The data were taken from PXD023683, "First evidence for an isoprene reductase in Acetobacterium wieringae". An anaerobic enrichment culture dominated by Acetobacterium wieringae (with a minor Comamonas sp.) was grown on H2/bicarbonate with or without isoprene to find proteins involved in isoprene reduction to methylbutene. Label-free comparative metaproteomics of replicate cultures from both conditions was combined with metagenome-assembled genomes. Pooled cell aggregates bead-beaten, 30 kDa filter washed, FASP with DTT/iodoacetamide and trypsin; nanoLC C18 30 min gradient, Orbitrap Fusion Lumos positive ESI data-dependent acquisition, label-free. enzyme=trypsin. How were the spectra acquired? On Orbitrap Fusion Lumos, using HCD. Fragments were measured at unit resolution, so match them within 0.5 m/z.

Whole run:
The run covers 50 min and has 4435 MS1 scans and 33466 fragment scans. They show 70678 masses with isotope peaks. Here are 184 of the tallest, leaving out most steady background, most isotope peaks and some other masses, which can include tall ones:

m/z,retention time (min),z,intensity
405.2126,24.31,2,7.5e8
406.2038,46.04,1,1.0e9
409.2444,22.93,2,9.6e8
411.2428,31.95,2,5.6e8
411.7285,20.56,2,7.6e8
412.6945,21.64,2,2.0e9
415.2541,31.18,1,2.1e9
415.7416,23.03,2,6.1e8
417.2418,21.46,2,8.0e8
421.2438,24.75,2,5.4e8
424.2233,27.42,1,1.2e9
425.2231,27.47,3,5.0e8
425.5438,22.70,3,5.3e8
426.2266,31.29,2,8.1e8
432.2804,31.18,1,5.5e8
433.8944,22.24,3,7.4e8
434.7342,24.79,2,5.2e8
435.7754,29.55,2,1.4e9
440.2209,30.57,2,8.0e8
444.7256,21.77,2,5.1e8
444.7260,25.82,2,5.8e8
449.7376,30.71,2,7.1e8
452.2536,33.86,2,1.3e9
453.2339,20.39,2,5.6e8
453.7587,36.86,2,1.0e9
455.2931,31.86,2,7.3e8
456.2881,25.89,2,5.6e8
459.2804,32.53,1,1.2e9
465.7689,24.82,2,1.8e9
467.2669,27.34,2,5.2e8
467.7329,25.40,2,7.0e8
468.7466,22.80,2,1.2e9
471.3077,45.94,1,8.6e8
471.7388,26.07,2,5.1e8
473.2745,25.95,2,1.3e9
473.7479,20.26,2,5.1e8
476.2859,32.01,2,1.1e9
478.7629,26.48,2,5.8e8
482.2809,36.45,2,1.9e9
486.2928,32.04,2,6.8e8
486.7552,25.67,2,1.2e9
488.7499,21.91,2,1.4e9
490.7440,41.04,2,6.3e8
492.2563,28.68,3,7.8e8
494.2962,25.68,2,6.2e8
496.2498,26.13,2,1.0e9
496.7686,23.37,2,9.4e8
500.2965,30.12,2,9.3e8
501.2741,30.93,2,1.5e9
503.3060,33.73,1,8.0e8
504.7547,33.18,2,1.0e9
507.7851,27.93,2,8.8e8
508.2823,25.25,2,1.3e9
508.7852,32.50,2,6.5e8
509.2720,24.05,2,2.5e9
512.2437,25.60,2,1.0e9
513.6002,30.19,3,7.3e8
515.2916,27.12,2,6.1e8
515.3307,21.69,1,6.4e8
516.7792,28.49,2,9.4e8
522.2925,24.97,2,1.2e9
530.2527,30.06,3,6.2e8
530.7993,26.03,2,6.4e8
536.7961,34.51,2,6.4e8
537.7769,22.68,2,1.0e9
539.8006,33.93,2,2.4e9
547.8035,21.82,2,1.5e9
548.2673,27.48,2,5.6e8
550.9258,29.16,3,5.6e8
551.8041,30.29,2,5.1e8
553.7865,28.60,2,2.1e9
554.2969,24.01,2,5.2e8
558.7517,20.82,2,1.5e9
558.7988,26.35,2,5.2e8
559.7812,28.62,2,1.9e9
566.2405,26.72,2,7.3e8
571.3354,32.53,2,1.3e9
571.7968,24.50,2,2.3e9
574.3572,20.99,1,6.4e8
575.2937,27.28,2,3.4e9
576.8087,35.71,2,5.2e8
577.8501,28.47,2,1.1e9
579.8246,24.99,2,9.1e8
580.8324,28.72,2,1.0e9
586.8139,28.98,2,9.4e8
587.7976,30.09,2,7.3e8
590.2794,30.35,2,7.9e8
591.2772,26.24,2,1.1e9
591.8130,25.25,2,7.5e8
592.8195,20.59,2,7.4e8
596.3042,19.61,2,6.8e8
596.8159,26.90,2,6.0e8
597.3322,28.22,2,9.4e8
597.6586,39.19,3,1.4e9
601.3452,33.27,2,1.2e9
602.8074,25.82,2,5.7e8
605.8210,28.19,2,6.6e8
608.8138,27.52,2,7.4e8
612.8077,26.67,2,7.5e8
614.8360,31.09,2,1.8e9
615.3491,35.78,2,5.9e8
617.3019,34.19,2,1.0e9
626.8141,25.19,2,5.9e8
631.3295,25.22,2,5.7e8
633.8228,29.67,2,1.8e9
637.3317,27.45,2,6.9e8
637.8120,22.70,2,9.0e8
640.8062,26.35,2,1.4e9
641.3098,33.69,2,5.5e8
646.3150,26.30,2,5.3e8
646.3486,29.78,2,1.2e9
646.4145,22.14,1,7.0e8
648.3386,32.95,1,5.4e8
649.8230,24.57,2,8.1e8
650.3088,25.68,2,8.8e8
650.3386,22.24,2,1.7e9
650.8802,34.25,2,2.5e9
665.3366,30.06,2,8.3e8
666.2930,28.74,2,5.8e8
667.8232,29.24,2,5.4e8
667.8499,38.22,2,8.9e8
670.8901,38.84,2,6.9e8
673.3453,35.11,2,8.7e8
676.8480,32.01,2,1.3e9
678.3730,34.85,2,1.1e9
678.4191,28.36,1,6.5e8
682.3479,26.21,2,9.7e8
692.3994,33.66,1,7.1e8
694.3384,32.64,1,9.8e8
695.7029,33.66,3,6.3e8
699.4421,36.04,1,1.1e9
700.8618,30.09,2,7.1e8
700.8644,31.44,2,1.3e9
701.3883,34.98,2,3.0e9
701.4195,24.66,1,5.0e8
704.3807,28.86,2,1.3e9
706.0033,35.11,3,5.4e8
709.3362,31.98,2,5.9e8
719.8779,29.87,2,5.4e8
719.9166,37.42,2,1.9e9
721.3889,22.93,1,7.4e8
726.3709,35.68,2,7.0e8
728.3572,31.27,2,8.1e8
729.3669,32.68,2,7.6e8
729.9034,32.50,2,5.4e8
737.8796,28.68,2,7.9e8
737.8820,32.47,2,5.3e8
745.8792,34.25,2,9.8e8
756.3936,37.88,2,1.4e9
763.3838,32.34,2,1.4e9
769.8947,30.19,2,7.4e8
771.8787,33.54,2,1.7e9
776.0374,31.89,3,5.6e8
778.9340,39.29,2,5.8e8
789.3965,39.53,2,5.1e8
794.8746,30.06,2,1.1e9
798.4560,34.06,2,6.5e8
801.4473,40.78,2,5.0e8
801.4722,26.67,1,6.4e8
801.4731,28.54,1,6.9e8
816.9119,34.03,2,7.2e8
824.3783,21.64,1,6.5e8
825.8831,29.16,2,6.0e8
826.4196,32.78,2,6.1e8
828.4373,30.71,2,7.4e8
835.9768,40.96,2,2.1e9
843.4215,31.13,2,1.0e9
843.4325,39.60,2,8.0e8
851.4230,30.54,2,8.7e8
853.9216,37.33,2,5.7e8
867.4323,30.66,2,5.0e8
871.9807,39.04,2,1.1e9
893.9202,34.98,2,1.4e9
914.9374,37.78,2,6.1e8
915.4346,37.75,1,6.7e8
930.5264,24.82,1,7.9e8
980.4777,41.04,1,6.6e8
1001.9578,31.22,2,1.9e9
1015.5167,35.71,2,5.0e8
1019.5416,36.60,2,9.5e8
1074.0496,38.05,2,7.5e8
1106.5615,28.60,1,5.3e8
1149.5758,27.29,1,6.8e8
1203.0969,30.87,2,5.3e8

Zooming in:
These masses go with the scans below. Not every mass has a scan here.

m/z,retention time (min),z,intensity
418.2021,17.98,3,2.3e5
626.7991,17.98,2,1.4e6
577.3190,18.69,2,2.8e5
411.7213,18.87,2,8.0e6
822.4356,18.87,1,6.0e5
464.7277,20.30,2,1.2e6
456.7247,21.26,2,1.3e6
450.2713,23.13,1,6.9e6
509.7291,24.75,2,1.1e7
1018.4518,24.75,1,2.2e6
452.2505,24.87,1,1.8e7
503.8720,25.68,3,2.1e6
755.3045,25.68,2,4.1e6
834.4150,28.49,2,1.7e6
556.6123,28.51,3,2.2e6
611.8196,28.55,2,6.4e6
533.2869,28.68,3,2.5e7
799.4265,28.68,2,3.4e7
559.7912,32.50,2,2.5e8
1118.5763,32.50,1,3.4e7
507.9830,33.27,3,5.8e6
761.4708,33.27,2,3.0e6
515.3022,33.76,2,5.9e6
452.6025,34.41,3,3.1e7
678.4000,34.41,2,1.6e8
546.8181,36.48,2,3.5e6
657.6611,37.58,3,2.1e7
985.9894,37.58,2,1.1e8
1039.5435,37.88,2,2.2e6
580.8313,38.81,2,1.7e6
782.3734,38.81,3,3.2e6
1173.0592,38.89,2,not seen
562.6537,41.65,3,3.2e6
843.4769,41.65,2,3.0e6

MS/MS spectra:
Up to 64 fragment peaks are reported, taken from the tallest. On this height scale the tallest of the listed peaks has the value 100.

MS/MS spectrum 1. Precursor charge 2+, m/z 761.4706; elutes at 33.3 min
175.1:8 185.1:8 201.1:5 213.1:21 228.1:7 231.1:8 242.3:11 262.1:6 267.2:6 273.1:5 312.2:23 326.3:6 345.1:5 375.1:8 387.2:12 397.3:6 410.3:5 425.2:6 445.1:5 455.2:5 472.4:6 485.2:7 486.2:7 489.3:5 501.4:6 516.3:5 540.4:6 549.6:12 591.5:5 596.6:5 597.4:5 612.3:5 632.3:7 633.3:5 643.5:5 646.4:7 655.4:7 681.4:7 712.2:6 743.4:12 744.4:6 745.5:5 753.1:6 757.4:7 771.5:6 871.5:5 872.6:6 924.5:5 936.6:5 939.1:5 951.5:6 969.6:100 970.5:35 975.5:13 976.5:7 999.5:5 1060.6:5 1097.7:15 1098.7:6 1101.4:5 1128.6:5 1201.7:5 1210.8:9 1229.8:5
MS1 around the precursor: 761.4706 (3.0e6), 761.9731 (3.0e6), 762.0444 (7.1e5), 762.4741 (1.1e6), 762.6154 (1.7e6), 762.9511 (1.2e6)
Fragment assignments: 969.6 y9, 970.5 y9 isotope, 312.2 b3, 213.1 b2, 1097.7 y10, 549.6 y10 2+, 1210.8 y11, 185.1 a2, 375.1 y3, 175.1 y1, 655.4 y12 2+, 757.4 y7, 1098.7 y10 isotope, 872.6 y8, 472.4 y4, 425.2 b4, 951.5 y9-H2O, 397.3 a4, 455.2 y4-NH3, 1229.8 b12-NH3
Proposed peptide: VLVLKPDATLPVTR
Estimated confidence: high
Other contenders: none

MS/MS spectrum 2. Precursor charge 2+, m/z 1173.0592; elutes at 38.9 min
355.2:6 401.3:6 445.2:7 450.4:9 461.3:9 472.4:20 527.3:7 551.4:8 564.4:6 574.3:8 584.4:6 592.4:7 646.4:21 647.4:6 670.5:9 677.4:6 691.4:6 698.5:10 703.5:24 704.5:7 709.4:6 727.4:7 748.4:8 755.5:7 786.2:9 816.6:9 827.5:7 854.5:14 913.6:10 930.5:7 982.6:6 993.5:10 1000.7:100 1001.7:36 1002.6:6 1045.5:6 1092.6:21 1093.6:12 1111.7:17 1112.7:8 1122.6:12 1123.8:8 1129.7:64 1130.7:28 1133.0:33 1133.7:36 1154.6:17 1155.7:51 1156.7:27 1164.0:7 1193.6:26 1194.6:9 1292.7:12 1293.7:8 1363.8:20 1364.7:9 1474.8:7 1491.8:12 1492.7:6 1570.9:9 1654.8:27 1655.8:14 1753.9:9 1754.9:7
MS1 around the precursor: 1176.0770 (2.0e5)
Fragment assignments: 1654.8 y15, 1193.6 y11, 1363.8 y13, 854.5 b7, 1655.8 y15 isotope, 1292.7 y12, 1122.6 y10, 1491.8 y14, 993.5 y9, 1364.7 y13 isotope, 1194.6 y11 isotope, 1753.9 y16, 461.3 y4 or b4-H2O, 1293.7 y12 isotope, 748.4 y7, 574.3 b5-H2O, 592.4 b5, 1474.8 y14-NH3, 1164.0 prec-H2O 2+, 1754.9 y16 isotope, 1492.7 y14 isotope, 982.6 b8, 677.4 y6, 691.4 b6, 564.4 a5
Proposed peptide: YVESLVYQAVAENMASEQSAR
Estimated confidence: high
Other contenders: none

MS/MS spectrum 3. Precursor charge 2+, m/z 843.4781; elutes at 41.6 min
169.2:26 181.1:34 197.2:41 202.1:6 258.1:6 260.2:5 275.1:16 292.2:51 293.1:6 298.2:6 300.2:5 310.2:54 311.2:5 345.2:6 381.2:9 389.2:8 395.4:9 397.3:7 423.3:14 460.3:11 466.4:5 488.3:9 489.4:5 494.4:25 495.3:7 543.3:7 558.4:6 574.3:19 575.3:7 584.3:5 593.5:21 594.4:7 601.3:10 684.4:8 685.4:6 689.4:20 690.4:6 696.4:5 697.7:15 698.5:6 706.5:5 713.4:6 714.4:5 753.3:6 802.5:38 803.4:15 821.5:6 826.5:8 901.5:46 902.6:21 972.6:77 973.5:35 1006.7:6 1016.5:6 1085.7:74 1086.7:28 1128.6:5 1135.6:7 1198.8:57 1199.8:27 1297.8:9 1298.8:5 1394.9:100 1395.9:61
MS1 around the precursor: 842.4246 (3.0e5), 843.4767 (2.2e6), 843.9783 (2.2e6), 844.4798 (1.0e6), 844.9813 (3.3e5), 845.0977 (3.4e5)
Fragment assignments: 1394.9 y13, 972.6 y9, 1085.7 y10, 1395.9 y13 isotope, 1198.8 y11, 292.2 b2, 901.5 y8, 802.5 y7, 973.5 y9 isotope, 1086.7 y10 isotope, 1199.8 y11 isotope, 902.6 y8 isotope, 689.4 y6, 574.3 y5, 275.1 b2-NH3, 803.4 y7 isotope, 460.3 y4, 601.3 b5, 488.3 b4, 1297.8 y12 or b12, 389.2 b3 or y3, 543.3 y10 2+, 575.3 y5 isotope, 690.4 y6 isotope, 260.2 y2, 696.4 b6-H2O, 584.3 b5-NH3
Proposed peptide: YQPVIIAVIDNAEIK
Estimated confidence: high
Other contenders: none

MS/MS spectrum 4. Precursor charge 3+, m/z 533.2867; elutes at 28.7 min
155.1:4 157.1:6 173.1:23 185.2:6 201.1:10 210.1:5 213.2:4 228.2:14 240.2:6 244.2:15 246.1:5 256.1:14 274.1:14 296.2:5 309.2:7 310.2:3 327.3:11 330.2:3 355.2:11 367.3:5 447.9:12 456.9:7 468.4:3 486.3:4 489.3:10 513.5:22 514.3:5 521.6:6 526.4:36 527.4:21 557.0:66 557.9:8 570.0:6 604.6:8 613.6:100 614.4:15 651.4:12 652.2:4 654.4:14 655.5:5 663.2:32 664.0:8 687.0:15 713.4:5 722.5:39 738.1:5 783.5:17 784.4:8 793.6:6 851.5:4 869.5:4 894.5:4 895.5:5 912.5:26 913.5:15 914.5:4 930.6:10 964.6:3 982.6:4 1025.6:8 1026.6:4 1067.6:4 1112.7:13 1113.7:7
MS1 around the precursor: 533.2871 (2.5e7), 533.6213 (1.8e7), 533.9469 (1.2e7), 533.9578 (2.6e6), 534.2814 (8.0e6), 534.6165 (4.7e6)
Fragment assignments: 613.6 y11 2+, 557.0 y10 2+, 526.4 y5, 663.2 y12 2+, 912.5 y8, 173.1 b2, 513.5 y9 2+, 783.5 y7, 244.2 y2, 913.5 y8 isotope, 274.1 b3, 654.4 y6, 256.1 b3-H2O, 1112.7 y10, 447.9 y8-H2O 2+, 355.2 b4-H2O, 784.4 y7 isotope, 1025.6 y9, 1113.7 y10 isotope, 456.9 y8 2+, 713.4 y13 2+, 246.1 a3, 895.5 y8-NH3, 655.5 y6 isotope, 1026.6 y9 isotope, 486.3 b5, 155.1 b2-H2O, 894.5 y8-H2O, 468.4 b5-H2O
Proposed peptide: DGTVLSIEEKPANPK
Estimated confidence: high
Other contenders: none

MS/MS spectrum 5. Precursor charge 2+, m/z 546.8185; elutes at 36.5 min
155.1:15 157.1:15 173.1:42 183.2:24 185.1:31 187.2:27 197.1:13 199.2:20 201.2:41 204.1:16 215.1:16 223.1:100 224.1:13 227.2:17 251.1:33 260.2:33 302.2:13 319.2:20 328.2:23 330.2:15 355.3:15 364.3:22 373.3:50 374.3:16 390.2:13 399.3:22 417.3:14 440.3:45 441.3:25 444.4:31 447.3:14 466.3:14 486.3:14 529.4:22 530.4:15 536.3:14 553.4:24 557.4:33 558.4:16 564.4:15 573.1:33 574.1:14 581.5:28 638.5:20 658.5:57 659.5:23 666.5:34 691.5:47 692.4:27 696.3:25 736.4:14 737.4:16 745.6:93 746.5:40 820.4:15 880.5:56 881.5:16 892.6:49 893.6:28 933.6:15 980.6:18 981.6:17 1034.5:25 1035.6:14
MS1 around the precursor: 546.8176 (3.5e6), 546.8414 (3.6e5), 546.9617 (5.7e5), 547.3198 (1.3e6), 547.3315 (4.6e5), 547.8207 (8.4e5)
Fragment assignments: 745.6 y7, 658.5 y6, 373.3 y3 or y7 2+, 892.6 y8, 173.1 a2, 201.2 b2, 746.5 y7 isotope, 260.2 y2, 557.4 y5, 444.4 y4, 893.6 y8 isotope, 183.2 b2-H2O, 659.5 y6 isotope, 558.4 y5 isotope, 330.2 b3-H2O, 355.3 y3-H2O, 417.3 b4-H2O, 536.3 b5
Proposed peptide: EAFSTIAILK
Estimated confidence: high
Other contenders: none

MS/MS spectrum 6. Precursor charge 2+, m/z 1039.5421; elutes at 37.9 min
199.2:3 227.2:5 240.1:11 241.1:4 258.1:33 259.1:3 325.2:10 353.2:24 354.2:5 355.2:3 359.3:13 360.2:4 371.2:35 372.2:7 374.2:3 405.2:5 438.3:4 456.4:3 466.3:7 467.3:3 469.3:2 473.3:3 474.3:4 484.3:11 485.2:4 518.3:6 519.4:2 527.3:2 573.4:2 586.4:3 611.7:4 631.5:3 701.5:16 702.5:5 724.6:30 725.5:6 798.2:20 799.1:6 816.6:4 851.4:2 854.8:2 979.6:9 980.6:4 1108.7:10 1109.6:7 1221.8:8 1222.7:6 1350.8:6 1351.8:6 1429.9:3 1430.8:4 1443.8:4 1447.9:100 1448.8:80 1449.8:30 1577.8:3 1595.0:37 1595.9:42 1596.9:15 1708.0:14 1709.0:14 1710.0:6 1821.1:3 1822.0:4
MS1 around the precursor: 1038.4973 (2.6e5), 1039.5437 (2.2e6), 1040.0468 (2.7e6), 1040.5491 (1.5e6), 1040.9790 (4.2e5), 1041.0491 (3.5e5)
Fragment assignments: 1447.9 y12, 1448.8 y12 isotope, 1595.9 y13 isotope, 1595.0 y13, 371.2 b3, 258.1 b2, 724.6 y12 2+, 353.2 b3-H2O, 798.2 y13 2+, 701.5 y6, 1708.0 y14, 1709.0 y14 isotope, 359.3 y3, 484.3 b4, 240.1 b2-H2O, 1108.7 y9, 979.6 y8, 1221.8 y10, 1109.6 y9 isotope, 466.3 b4-H2O, 372.2 b3 isotope, 1222.7 y10 isotope, 1350.8 y11, 1351.8 y11 isotope, 702.5 y6 isotope, 474.3 y4, 980.6 y8 isotope, 816.6 y7, 1822.0 y15 isotope, 1430.8 y12-NH3, 485.2 b4 isotope, 360.2 y3 isotope, 631.5 b5, 1821.1 y15, 1577.8 y13-NH3, 1429.9 y12-H2O, 573.4 y5
Proposed peptide: EQIIFPEIEYDKVDALR
Estimated confidence: high
Other contenders: none

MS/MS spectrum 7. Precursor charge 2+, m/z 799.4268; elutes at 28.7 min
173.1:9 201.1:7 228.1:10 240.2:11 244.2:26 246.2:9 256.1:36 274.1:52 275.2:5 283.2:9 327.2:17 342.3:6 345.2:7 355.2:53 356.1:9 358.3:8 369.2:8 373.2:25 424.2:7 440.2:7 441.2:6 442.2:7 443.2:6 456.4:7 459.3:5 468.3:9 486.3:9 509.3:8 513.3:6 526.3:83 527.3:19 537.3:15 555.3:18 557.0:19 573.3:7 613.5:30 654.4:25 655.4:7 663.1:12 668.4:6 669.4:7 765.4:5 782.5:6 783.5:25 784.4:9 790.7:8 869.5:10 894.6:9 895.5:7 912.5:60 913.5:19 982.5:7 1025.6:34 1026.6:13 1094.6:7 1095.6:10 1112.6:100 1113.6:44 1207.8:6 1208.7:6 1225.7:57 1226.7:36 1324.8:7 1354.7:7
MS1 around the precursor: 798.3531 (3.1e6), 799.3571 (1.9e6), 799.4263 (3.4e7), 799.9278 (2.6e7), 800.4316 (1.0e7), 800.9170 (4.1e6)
The same neutral mass as scan 4, at another charge and at about the same time. Shared peaks include that scan's y7, y8, y9, y9 2+, y10, y10 2+, y11 2+ and y12 2+.
Fragment assignments: 1112.6 y10, 526.3 y5, 912.5 y8, 1225.7 y11, 355.2 b4-H2O, 274.1 b3, 1113.6 y10 isotope, 256.1 b3-H2O, 1226.7 y11 isotope, 1025.6 y9, 613.5 y11 2+, 244.2 y2, 654.4 y6, 373.2 b4, 783.5 y7, 527.3 y5 isotope, 557.0 y10 2+, 913.5 y8 isotope, 555.3 b6-H2O, 1026.6 y9 isotope, 663.1 y12 2+, 1095.6 y10-NH3, 894.6 y8-H2O, 468.3 b5-H2O, 246.2 a3, 173.1 b2, 356.1 b4-H2O isotope, 784.4 y7 isotope, 486.3 b5, 509.3 y5-NH3, 358.3 y3, 790.7 prec-H2O 2+, 655.4 y6 isotope, 573.3 b6, 345.2 a4, 1354.7 b13, 1094.6 y10-H2O, 1324.8 y12, 513.3 y9 2+, 668.4 b7-H2O, 1207.8 y11-H2O, 765.4 y7-H2O
Proposed peptide: DGTVLSIEEKPANPK
Estimated confidence: high
Other contenders: none

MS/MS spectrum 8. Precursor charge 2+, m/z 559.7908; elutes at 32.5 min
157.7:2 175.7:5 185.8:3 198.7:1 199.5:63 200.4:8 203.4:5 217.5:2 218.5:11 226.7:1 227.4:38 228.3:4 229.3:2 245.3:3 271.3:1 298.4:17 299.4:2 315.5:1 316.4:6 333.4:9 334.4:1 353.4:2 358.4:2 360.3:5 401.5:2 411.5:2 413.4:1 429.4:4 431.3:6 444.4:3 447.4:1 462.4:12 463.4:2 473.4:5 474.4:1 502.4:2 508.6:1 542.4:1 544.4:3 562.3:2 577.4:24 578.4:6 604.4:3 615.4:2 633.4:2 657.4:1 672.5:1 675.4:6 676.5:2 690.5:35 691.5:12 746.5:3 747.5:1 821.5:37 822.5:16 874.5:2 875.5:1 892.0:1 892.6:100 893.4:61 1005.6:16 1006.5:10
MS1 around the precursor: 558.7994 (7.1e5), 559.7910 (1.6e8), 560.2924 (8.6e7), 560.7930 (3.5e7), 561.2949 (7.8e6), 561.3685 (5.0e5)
Fragment assignments: 892.6 y8, 199.5 a2, 893.4 y8 isotope, 227.4 b2, 821.5 y7, 690.5 y6, 577.4 y5, 298.4 b3, 1005.6 y9, 822.5 y7 isotope, 462.4 y4, 691.5 y6 isotope, 218.5 y2, 1006.5 y9 isotope, 333.4 y3, 578.4 y5 isotope, 316.4 y3-NH3, 429.4 b4, 444.4 y4-H2O, 874.5 y8-H2O, 463.4 y4 isotope
Proposed peptide: LLAMIDEDAK
Estimated confidence: high
Other contenders: none

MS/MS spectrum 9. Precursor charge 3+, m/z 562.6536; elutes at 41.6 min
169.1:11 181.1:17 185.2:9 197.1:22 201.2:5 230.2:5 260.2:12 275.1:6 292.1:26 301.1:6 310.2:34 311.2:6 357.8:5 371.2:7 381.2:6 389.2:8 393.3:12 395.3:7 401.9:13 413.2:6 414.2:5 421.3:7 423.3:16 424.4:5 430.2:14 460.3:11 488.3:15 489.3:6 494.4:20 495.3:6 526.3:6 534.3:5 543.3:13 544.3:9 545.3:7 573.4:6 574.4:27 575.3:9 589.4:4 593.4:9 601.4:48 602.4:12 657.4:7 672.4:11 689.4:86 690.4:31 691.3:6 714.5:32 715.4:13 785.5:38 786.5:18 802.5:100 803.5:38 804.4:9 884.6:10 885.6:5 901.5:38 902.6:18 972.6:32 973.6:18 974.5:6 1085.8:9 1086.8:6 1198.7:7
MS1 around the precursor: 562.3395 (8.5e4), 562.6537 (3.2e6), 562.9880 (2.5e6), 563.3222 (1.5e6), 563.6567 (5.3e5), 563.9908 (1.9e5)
Same neutral mass as scan 3, at another charge and at about the same time. Recurring here: scan 3's y5, y6, y7, y8, y9, y10, y10 2+ and y11.
Fragment assignments: 802.5 y7, 689.4 y6, 601.4 b5, 901.5 y8, 785.5 b7, 803.5 y7 isotope, 972.6 y9, 714.5 b6, 690.4 y6 isotope, 574.4 y5, 292.1 b2, 902.6 y8 isotope, 973.6 y9 isotope, 786.5 b7 isotope, 488.3 b4, 401.9 y7 2+, 715.4 b6 isotope, 543.3 y10 2+, 602.4 b5 isotope, 260.2 y2, 460.3 y4, 672.4 y6-NH3, 884.6 b8, 1085.8 y10, 575.3 y5 isotope, 389.2 y3 or b3, 1198.7 y11, 275.1 b2-NH3, 573.4 a5, 489.3 b4 isotope, 1086.8 y10 isotope, 534.3 y10-H2O 2+, 885.6 b8 isotope
Proposed peptide: YQPVIIAVIDNAEIK
Estimated confidence: high
Other contenders: none

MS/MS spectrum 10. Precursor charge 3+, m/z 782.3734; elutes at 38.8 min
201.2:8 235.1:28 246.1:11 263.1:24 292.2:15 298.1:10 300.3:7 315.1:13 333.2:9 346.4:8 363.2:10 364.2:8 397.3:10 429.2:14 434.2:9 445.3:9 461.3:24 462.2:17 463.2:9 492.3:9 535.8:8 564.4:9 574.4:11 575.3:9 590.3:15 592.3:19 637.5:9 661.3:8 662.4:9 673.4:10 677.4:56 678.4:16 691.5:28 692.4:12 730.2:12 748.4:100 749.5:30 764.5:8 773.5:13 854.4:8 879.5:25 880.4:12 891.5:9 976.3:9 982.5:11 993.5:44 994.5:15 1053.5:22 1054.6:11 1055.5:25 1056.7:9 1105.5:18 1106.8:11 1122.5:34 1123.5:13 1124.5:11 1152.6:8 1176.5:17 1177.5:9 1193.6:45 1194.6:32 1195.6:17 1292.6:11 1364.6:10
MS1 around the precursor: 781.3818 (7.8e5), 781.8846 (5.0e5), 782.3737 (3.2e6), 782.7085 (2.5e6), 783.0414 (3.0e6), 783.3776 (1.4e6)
Same neutral mass as scan 2, in a different charge state and at about the same time. The peaks in common include that scan's b7, b8, y6, y7, y9, y10, y11 and y12.
Fragment assignments: 748.4 y7, 677.4 y6, 1193.6 y11, 993.5 y9, 1122.5 y10, 1194.6 y11 isotope, 749.5 y7 isotope, 235.1 a2, 691.5 b6, 879.5 y8, 461.3 y4, 263.1 b2, 1053.5 b9, 592.3 b5, 1105.5 y10-NH3, 1176.5 y11-NH3, 678.4 y6 isotope, 590.3 y5, 994.5 y9 isotope, 1123.5 y10 isotope, 880.4 y8 isotope, 692.4 b6 isotope, 1292.6 y12, 574.4 b5-H2O, 982.5 b8, 246.1 y2, 1054.6 b9 isotope, 673.4 b6-H2O or y13-H2O 2+, 564.4 a5, 333.2 y3, 1177.5 y11-NH3 isotope, 854.4 b7, 1152.6 b10
Proposed peptide: YVESLVYQAVAENMASEQSAR
Estimated confidence: high
Other contenders: none

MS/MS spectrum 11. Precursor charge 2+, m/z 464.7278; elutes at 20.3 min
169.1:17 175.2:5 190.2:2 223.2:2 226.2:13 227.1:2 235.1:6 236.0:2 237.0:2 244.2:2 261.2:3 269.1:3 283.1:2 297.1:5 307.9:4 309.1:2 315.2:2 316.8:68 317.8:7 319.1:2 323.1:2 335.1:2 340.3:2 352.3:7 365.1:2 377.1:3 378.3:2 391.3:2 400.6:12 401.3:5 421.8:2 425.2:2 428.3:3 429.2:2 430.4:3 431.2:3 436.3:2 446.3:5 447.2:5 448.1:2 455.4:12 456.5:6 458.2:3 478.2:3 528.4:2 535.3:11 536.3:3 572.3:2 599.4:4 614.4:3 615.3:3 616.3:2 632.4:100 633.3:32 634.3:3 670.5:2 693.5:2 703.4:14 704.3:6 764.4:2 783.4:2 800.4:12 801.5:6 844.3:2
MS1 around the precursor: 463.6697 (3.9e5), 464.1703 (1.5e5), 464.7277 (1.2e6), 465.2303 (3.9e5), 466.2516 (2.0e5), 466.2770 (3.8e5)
Fragment assignments: 632.4 y6, 316.8 y6 2+, 633.3 y6 isotope, 703.4 y7, 226.2 b3, 800.4 y8, 400.6 y8 2+, 455.4 prec-H2O 2+, 535.3 y5, 801.5 y8 isotope, 704.3 y7 isotope, 297.1 b4, 175.2 y1, 269.1 a4, 615.3 y6-NH3, 536.3 y5 isotope, 614.4 y6-H2O, 478.2 y4
Proposed peptide: GAPAPGSTDR
Estimated confidence: high
Other contenders: none

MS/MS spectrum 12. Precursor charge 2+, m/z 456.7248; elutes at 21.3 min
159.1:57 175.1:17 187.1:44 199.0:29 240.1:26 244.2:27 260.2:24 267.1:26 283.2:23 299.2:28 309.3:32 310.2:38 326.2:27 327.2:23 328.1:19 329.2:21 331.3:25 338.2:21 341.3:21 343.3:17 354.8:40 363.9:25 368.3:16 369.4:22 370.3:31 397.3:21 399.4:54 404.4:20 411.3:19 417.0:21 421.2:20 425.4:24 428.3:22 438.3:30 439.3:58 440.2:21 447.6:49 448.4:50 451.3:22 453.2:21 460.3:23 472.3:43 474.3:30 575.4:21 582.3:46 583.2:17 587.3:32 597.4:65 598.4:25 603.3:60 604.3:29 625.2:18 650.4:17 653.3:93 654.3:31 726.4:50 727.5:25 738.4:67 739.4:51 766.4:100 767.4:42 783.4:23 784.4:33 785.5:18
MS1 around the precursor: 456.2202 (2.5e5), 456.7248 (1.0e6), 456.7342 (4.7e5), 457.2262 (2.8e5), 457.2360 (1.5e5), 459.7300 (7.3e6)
Fragment assignments: 766.4 b7, 653.3 b6, 597.4 y5, 159.1 a2, 399.4 y7 2+, 726.4 y6, 447.6 prec-H2O 2+, 582.3 b5, 187.1 b2, 767.4 b7 isotope, 654.3 b6 isotope, 299.2 y5 2+, 727.5 y6 isotope, 598.4 y5 isotope, 331.3 y3, 363.9 y6 2+, 260.2 y2, 460.3 y4, 453.2 b4, 583.2 b5 isotope
Proposed peptide: DAEHEALK
Estimated confidence: high
Other contenders: none

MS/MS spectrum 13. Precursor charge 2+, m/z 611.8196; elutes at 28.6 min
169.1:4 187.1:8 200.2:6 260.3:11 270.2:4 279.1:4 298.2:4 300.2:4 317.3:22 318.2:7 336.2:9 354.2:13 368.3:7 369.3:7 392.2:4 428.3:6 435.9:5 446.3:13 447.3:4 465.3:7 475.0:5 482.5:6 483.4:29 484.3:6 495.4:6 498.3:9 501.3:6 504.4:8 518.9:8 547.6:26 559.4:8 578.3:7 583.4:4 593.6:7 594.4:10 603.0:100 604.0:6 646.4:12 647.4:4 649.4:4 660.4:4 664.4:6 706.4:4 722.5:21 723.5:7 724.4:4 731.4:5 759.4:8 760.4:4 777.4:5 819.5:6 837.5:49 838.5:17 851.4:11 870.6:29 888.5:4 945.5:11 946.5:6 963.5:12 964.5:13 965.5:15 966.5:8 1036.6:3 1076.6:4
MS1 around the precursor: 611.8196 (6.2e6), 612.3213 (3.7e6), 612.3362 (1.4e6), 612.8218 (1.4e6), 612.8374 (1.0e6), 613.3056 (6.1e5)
Fragment assignments: 603.0 prec-H2O 2+, 837.5 y7, 483.4 y8 2+ or b5-H2O, 547.6 y10 2+, 317.3 y3, 722.5 y6, 838.5 y7 isotope, 965.5 y8, 446.3 y4, 646.4 b6-H2O, 963.5 b9, 260.3 y2, 945.5 b9-H2O, 966.5 y8 isotope, 759.4 b7-H2O, 518.9 y9 2+, 187.1 b2, 559.4 y5, 369.3 b4-NH3, 368.3 b4-H2O, 723.5 y6 isotope, 664.4 b6, 428.3 y4-H2O, 819.5 y7-H2O, 501.3 b5, 777.4 b7, 169.1 b2-H2O, 1076.6 b10, 447.3 y4 isotope, 300.2 y3-NH3, 888.5 b8-H2O, 1036.6 y9
Proposed peptide: EGAKDYIEGIK
Estimated confidence: high
Other contenders: none

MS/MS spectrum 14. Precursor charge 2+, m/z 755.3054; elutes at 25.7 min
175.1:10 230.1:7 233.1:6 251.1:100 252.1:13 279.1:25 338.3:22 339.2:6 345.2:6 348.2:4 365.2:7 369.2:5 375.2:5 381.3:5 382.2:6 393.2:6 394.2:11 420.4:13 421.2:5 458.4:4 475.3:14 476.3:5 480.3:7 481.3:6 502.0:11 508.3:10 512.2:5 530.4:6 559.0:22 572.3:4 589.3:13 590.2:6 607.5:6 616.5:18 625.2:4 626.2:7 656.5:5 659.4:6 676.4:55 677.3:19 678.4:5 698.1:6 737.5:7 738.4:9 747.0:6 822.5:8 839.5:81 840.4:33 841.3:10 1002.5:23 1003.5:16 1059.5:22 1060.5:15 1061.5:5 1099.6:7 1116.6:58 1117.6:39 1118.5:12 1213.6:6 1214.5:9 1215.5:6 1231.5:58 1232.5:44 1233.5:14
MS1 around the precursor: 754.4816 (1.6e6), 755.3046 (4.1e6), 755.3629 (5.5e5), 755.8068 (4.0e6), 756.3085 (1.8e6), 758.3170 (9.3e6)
Fragment assignments: 251.1 a2, 839.5 y6, 1116.6 y9, 1231.5 y10, 676.4 y5, 1232.5 y10 isotope, 1117.6 y9 isotope, 840.4 y6 isotope, 279.1 b2, 1002.5 y7, 559.0 y9 2+, 1059.5 y8, 338.3 y2, 677.3 y5 isotope, 616.5 y10 2+, 1003.5 y7 isotope, 1060.5 y8 isotope, 475.3 y3, 420.4 y6 2+, 589.3 y4, 394.2 b3, 502.0 y7 2+, 508.3 b5, 175.1 y1, 1214.5 y10-NH3, 822.5 y6-NH3, 480.3 a5, 1099.6 y9-NH3, 590.2 y4 isotope, 530.4 y8 2+, 1215.5 y10-NH3 isotope, 698.1 y11 2+, 1213.6 y10-H2O, 476.3 y3 isotope, 572.3 y4-NH3
Proposed peptide: DYDGGYYSNHYR
Estimated confidence: high
Other contenders: none

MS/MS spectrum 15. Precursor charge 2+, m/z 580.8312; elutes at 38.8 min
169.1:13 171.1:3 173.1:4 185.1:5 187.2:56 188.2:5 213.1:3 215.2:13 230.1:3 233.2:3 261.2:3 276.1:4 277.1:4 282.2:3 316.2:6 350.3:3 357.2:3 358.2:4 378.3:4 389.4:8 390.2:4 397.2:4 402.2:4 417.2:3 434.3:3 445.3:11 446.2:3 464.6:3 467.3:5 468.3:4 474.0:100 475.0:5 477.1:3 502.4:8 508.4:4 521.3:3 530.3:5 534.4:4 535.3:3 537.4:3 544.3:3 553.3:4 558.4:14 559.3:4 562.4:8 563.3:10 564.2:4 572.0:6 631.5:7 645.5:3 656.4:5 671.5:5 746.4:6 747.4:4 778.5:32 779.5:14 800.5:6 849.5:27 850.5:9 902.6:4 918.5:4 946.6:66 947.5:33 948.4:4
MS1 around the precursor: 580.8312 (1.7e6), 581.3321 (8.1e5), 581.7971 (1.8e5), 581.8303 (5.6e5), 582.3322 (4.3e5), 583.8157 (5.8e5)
Fragment assignments: 474.0 y8 2+, 946.6 y8, 187.2 a2, 947.5 y8 isotope, 778.5 y6, 849.5 y7, 779.5 y6 isotope, 215.2 b2, 850.5 y7 isotope, 502.4 y4, 389.4 y3, 530.3 b5, 276.1 y2
Proposed peptide: TLPAFEILEK
Estimated confidence: fairly high
Other contenders: none

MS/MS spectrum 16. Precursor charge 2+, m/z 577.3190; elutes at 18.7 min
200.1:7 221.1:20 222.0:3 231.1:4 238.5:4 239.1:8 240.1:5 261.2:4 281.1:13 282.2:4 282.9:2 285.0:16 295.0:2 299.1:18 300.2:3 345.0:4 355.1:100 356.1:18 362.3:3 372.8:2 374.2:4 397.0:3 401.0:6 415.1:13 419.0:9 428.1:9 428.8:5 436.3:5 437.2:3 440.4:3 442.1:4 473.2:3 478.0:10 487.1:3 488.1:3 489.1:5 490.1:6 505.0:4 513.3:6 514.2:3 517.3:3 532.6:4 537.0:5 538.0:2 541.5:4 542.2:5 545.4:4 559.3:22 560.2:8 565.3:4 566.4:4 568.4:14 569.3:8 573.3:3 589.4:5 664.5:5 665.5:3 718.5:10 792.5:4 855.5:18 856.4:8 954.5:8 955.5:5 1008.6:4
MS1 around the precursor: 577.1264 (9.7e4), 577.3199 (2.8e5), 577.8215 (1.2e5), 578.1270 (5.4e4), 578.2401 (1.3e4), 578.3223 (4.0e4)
Fragment assignments: 299.1 b3, 855.5 y7, 568.4 prec-H2O 2+, 281.1 b3-H2O, 478.0 y8 2+, 718.5 y6, 428.1 y7 2+, 954.5 y8, 856.4 y7 isotope, 200.1 b2, 490.1 y4, 955.5 y8 isotope, 664.5 b6, 589.4 y5, 436.3 b4, 565.3 b5, 792.5 b7, 261.2 y2, 362.3 y3
Proposed peptide: AKVHEVQTNK
Estimated confidence: high
Other contenders: none

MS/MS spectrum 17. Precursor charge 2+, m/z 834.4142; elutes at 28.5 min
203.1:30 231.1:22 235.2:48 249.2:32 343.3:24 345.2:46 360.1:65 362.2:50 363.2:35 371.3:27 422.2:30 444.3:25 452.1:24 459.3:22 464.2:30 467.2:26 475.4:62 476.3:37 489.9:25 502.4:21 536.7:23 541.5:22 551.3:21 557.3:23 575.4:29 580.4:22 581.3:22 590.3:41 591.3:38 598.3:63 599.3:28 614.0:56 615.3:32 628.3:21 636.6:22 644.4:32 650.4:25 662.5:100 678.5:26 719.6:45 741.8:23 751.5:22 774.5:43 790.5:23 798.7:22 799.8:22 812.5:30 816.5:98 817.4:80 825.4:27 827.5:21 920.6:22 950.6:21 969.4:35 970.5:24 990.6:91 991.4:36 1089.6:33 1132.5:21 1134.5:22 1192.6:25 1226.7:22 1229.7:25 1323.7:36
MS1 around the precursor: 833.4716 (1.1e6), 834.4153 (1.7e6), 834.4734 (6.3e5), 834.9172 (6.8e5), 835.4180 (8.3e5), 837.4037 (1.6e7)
Fragment assignments: 662.5 y11 2+, 990.6 y8, 614.0 y10 2+, 345.2 b3, 719.6 y12 2+, 991.4 y8 isotope, 1323.7 y11, 1089.6 y9, 203.1 a2, 825.4 prec-H2O 2+, 1192.6 b10, 650.4 a6, 489.9 b8 2+, 459.3 y4-NH3, 231.1 b2, 1226.7 y10, 551.3 a5, 827.5 y7
Proposed peptide: MVNPHVYHVDLSEK
Estimated confidence: high
Other contenders: none

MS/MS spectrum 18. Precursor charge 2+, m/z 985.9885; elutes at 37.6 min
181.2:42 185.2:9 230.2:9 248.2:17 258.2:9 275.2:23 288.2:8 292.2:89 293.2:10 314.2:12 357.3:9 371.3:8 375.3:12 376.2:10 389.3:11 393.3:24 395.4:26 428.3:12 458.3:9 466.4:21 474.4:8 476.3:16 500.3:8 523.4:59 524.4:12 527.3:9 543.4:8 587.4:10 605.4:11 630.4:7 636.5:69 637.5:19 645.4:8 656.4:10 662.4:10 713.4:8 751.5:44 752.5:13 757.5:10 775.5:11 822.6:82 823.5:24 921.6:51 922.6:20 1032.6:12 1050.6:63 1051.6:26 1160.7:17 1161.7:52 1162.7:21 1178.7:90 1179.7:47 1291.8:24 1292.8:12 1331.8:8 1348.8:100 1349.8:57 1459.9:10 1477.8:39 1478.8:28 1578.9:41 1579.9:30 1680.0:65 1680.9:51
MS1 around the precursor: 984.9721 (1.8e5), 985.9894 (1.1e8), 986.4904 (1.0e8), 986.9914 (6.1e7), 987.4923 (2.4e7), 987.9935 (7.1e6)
Fragment assignments: 1348.8 y13, 1178.7 y11, 292.2 b2, 822.6 y8, 636.5 y6, 1680.0 y16, 1050.6 y10, 523.4 y5, 1349.8 y13 isotope, 1161.7 y11-NH3, 1680.9 y16 isotope, 921.6 y9, 1179.7 y11 isotope, 751.5 y7, 1578.9 y15, 1477.8 y14, 1579.9 y15 isotope, 1478.8 y14 isotope, 395.4 y3, 1051.6 y10 isotope, 1291.8 y12, 823.5 y8 isotope, 393.3 b3, 275.2 b2-NH3, 1162.7 y11-NH3 isotope, 466.4 y4, 922.6 y9 isotope, 637.5 y6 isotope, 248.2 y2, 1160.7 y11-H2O, 476.3 b4-H2O, 752.5 y7 isotope, 375.3 b3-H2O, 1032.6 b9-H2O, 1292.8 y12 isotope, 524.4 y5 isotope, 605.4 b5-H2O, 775.5 b7-H2O, 1459.9 y14-H2O, 662.4 b6-H2O, 230.2 y2-H2O, 1331.8 y13-NH3
Proposed peptide: YQTTEGIQEVADLGAFTK
Estimated confidence: high
Other contenders: none

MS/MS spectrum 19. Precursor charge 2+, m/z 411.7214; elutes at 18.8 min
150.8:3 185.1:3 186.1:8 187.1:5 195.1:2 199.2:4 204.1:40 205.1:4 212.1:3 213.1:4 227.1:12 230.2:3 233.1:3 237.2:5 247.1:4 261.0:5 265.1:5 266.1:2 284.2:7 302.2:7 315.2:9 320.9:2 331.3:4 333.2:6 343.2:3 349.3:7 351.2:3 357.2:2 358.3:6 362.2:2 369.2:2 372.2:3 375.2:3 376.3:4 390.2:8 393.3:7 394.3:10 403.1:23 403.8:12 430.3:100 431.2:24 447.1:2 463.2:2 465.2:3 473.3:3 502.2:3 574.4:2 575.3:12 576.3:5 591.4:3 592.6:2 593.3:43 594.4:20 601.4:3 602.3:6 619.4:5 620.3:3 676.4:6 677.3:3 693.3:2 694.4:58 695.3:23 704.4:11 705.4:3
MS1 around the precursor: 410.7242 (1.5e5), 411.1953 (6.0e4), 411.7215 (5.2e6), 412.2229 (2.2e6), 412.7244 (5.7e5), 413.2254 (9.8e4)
Fragment assignments: 430.3 y4, 694.4 y6, 593.3 y5, 204.1 y2, 431.2 y4 isotope, 695.3 y6 isotope, 403.1 prec-H2O 2+, 594.4 y5 isotope, 575.3 y5-H2O, 315.2 y3-H2O, 186.1 y2-H2O, 393.3 b3, 333.2 y3, 602.3 b5-NH3, 619.4 b5, 376.3 b3-NH3, 213.1 b2-NH3, 473.3 b4-NH3, 375.2 b3-H2O, 601.4 b5-H2O, 230.2 b2, 212.1 b2-H2O, 620.3 b5 isotope
Proposed peptide: KTYPEGK
Estimated confidence: high
Other contenders: none

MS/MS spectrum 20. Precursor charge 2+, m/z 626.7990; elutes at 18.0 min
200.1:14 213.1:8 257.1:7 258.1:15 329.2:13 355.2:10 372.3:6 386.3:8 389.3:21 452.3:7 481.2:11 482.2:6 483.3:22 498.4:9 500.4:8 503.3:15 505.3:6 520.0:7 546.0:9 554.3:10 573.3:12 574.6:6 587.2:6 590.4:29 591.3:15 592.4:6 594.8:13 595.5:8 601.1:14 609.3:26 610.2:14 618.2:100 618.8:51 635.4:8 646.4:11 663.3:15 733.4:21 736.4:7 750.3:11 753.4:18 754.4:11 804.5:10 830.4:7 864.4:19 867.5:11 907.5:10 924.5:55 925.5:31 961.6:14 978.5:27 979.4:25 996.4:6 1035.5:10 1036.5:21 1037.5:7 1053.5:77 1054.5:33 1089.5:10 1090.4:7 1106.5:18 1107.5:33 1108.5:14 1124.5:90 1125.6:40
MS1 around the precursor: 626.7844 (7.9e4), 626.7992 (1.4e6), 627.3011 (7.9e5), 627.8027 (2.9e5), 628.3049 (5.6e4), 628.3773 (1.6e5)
Fragment assignments: 618.2 prec-H2O 2+, 1124.5 y10, 1053.5 y9, 924.5 y8, 1125.6 y10 isotope, 1054.5 y9 isotope, 1107.5 y10-NH3, 925.5 y8 isotope, 590.4 y5, 978.5 b9, 483.3 b5-NH3, 733.4 b7-NH3, 1036.5 y9-NH3, 389.3 y3, 864.4 b8, 1106.5 b10, 753.4 y6, 258.1 y2-NH3, 503.3 y4, 591.3 y5 isotope, 663.3 b6, 200.1 b2, 1108.5 y10-NH3 isotope, 329.2 b3, 573.3 y5-NH3, 750.3 b7, 754.4 y6 isotope, 867.5 y7, 646.4 b6-NH3, 907.5 y8-NH3, 1089.5 b10-NH3, 1035.5 y9-H2O, 500.4 b5, 635.4 a6, 386.3 b4, 1037.5 y9-NH3 isotope, 257.1 y2-H2O, 1090.4 b10-NH3 isotope, 736.4 y6-NH3, 372.3 y3-NH3
Proposed peptide: KAEGNYSNNQK
Estimated confidence: high
Other contenders: none

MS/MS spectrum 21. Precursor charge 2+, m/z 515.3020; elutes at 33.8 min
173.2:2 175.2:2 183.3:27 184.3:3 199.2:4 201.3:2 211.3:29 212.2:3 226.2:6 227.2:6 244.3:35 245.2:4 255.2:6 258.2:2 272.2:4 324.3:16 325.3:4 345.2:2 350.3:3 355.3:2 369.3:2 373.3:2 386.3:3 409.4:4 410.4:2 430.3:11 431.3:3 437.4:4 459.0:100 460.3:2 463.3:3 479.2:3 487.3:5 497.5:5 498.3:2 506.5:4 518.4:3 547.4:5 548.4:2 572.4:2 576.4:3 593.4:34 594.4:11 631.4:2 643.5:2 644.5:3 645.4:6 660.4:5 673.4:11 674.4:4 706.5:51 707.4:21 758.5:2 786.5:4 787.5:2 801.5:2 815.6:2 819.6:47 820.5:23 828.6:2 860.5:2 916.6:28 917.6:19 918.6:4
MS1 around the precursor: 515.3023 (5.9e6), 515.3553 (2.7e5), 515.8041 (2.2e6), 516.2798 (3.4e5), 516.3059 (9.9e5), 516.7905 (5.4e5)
Fragment assignments: 459.0 y8 2+, 706.5 y6, 819.6 y7, 244.3 y2, 593.4 y5, 211.3 b2, 916.6 y8, 183.3 a2, 820.5 y7 isotope, 707.4 y6 isotope, 917.6 y8 isotope, 324.3 b3, 594.4 y5 isotope, 430.3 y4, 227.2 y2-NH3, 226.2 y2-H2O, 437.4 b4, 786.5 b7, 409.4 a4, 431.3 y4 isotope, 576.4 y5-NH3, 355.3 y3-H2O, 758.5 a7, 787.5 b7 isotope, 801.5 y7-H2O, 373.3 y3
Proposed peptide: LPLLYGEPK
Estimated confidence: high
Other contenders: none

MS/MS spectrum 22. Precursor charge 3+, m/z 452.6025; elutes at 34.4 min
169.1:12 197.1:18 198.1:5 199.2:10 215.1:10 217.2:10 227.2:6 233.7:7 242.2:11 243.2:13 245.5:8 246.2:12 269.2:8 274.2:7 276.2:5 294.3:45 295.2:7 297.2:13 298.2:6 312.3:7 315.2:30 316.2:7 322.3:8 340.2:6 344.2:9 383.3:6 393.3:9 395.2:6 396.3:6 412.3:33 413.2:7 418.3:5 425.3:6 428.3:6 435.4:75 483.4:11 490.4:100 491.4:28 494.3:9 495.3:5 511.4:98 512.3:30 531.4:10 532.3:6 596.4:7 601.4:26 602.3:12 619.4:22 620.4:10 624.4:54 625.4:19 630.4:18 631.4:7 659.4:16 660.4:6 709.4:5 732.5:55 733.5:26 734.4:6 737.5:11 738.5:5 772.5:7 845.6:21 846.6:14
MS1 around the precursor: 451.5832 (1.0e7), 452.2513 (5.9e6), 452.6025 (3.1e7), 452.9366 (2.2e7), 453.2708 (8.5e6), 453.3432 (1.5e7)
Fragment assignments: 490.4 y4, 511.4 b5, 732.5 y6, 624.4 b6, 294.3 y2, 412.3 b4, 315.2 b3, 512.3 b5 isotope, 491.4 y4 isotope, 733.5 y6 isotope, 601.4 y5-H2O, 619.4 y5, 845.6 y7, 625.4 b6 isotope, 197.1 y3 2+, 846.6 y7 isotope, 297.2 b3-H2O, 737.5 b7, 483.4 a5, 620.4 y5 isotope, 393.3 y3, 494.3 b5-NH3, 413.2 b4 isotope, 395.2 b4-NH3, 276.2 y2-H2O, 738.5 b7 isotope
Proposed peptide: KADPVILEPVFK
Estimated confidence: high
Other contenders: none

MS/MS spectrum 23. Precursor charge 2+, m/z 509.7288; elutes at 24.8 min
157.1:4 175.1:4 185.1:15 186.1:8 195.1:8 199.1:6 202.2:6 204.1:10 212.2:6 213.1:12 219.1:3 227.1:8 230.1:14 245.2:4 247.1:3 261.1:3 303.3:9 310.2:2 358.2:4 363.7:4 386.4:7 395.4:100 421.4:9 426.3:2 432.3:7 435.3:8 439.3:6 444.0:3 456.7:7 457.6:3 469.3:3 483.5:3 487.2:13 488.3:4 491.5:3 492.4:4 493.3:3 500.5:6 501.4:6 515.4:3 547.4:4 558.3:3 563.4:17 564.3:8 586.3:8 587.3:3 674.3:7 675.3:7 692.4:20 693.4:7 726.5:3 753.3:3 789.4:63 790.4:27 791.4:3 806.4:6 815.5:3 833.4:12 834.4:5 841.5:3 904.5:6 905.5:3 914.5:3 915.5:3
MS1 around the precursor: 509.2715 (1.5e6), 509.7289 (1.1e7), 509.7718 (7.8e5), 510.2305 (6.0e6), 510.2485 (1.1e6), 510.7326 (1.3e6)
Fragment assignments: 395.4 y7 2+, 789.4 y7, 790.4 y7 isotope, 692.4 y6, 563.4 y5, 230.1 b2, 213.1 b2-NH3, 204.1 y2, 303.3 y3, 564.3 y5 isotope, 675.3 y6-NH3, 432.3 y4, 674.3 y6-H2O, 693.4 y6 isotope, 212.2 b2-H2O, 202.2 a2, 439.3 b4-NH3, 587.3 b5, 815.5 b7, 310.2 b3-NH3
Proposed peptide: DNPEMEVGK
Estimated confidence: high
Other contenders: none

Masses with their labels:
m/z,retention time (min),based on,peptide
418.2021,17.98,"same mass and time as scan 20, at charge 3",KAEGNYSNNQK
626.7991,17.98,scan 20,KAEGNYSNNQK
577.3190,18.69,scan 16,AKVHEVQTNK
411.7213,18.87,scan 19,KTYPEGK
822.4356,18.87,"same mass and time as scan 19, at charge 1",KTYPEGK
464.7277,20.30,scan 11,GAPAPGSTDR
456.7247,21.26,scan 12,DAEHEALK
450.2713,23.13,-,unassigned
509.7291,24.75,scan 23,DNPEMEVGK
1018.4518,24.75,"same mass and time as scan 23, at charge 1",DNPEMEVGK
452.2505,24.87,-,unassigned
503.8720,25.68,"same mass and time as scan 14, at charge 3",DYDGGYYSNHYR
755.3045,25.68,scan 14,DYDGGYYSNHYR
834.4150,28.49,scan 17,MVNPHVYHVDLSEK
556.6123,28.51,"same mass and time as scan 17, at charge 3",MVNPHVYHVDLSEK
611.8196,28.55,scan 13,EGAKDYIEGIK
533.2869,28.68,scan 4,DGTVLSIEEKPANPK
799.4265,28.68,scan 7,DGTVLSIEEKPANPK
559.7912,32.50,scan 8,LLAMIDEDAK
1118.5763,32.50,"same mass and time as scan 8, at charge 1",LLAMIDEDAK
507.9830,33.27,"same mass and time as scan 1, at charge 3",VLVLKPDATLPVTR
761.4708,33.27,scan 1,VLVLKPDATLPVTR
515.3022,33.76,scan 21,LPLLYGEPK
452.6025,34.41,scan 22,KADPVILEPVFK
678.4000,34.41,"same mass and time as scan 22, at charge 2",KADPVILEPVFK
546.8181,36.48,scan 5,EAFSTIAILK
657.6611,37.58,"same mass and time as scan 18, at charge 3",YQTTEGIQEVADLGAFTK
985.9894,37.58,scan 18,YQTTEGIQEVADLGAFTK
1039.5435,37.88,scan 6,EQIIFPEIEYDKVDALR
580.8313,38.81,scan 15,TLPAFEILEK
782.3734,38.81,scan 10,YVESLVYQAVAENMASEQSAR
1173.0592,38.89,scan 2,YVESLVYQAVAENMASEQSAR
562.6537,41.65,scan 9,YQPVIIAVIDNAEIK
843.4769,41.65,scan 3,YQPVIIAVIDNAEIK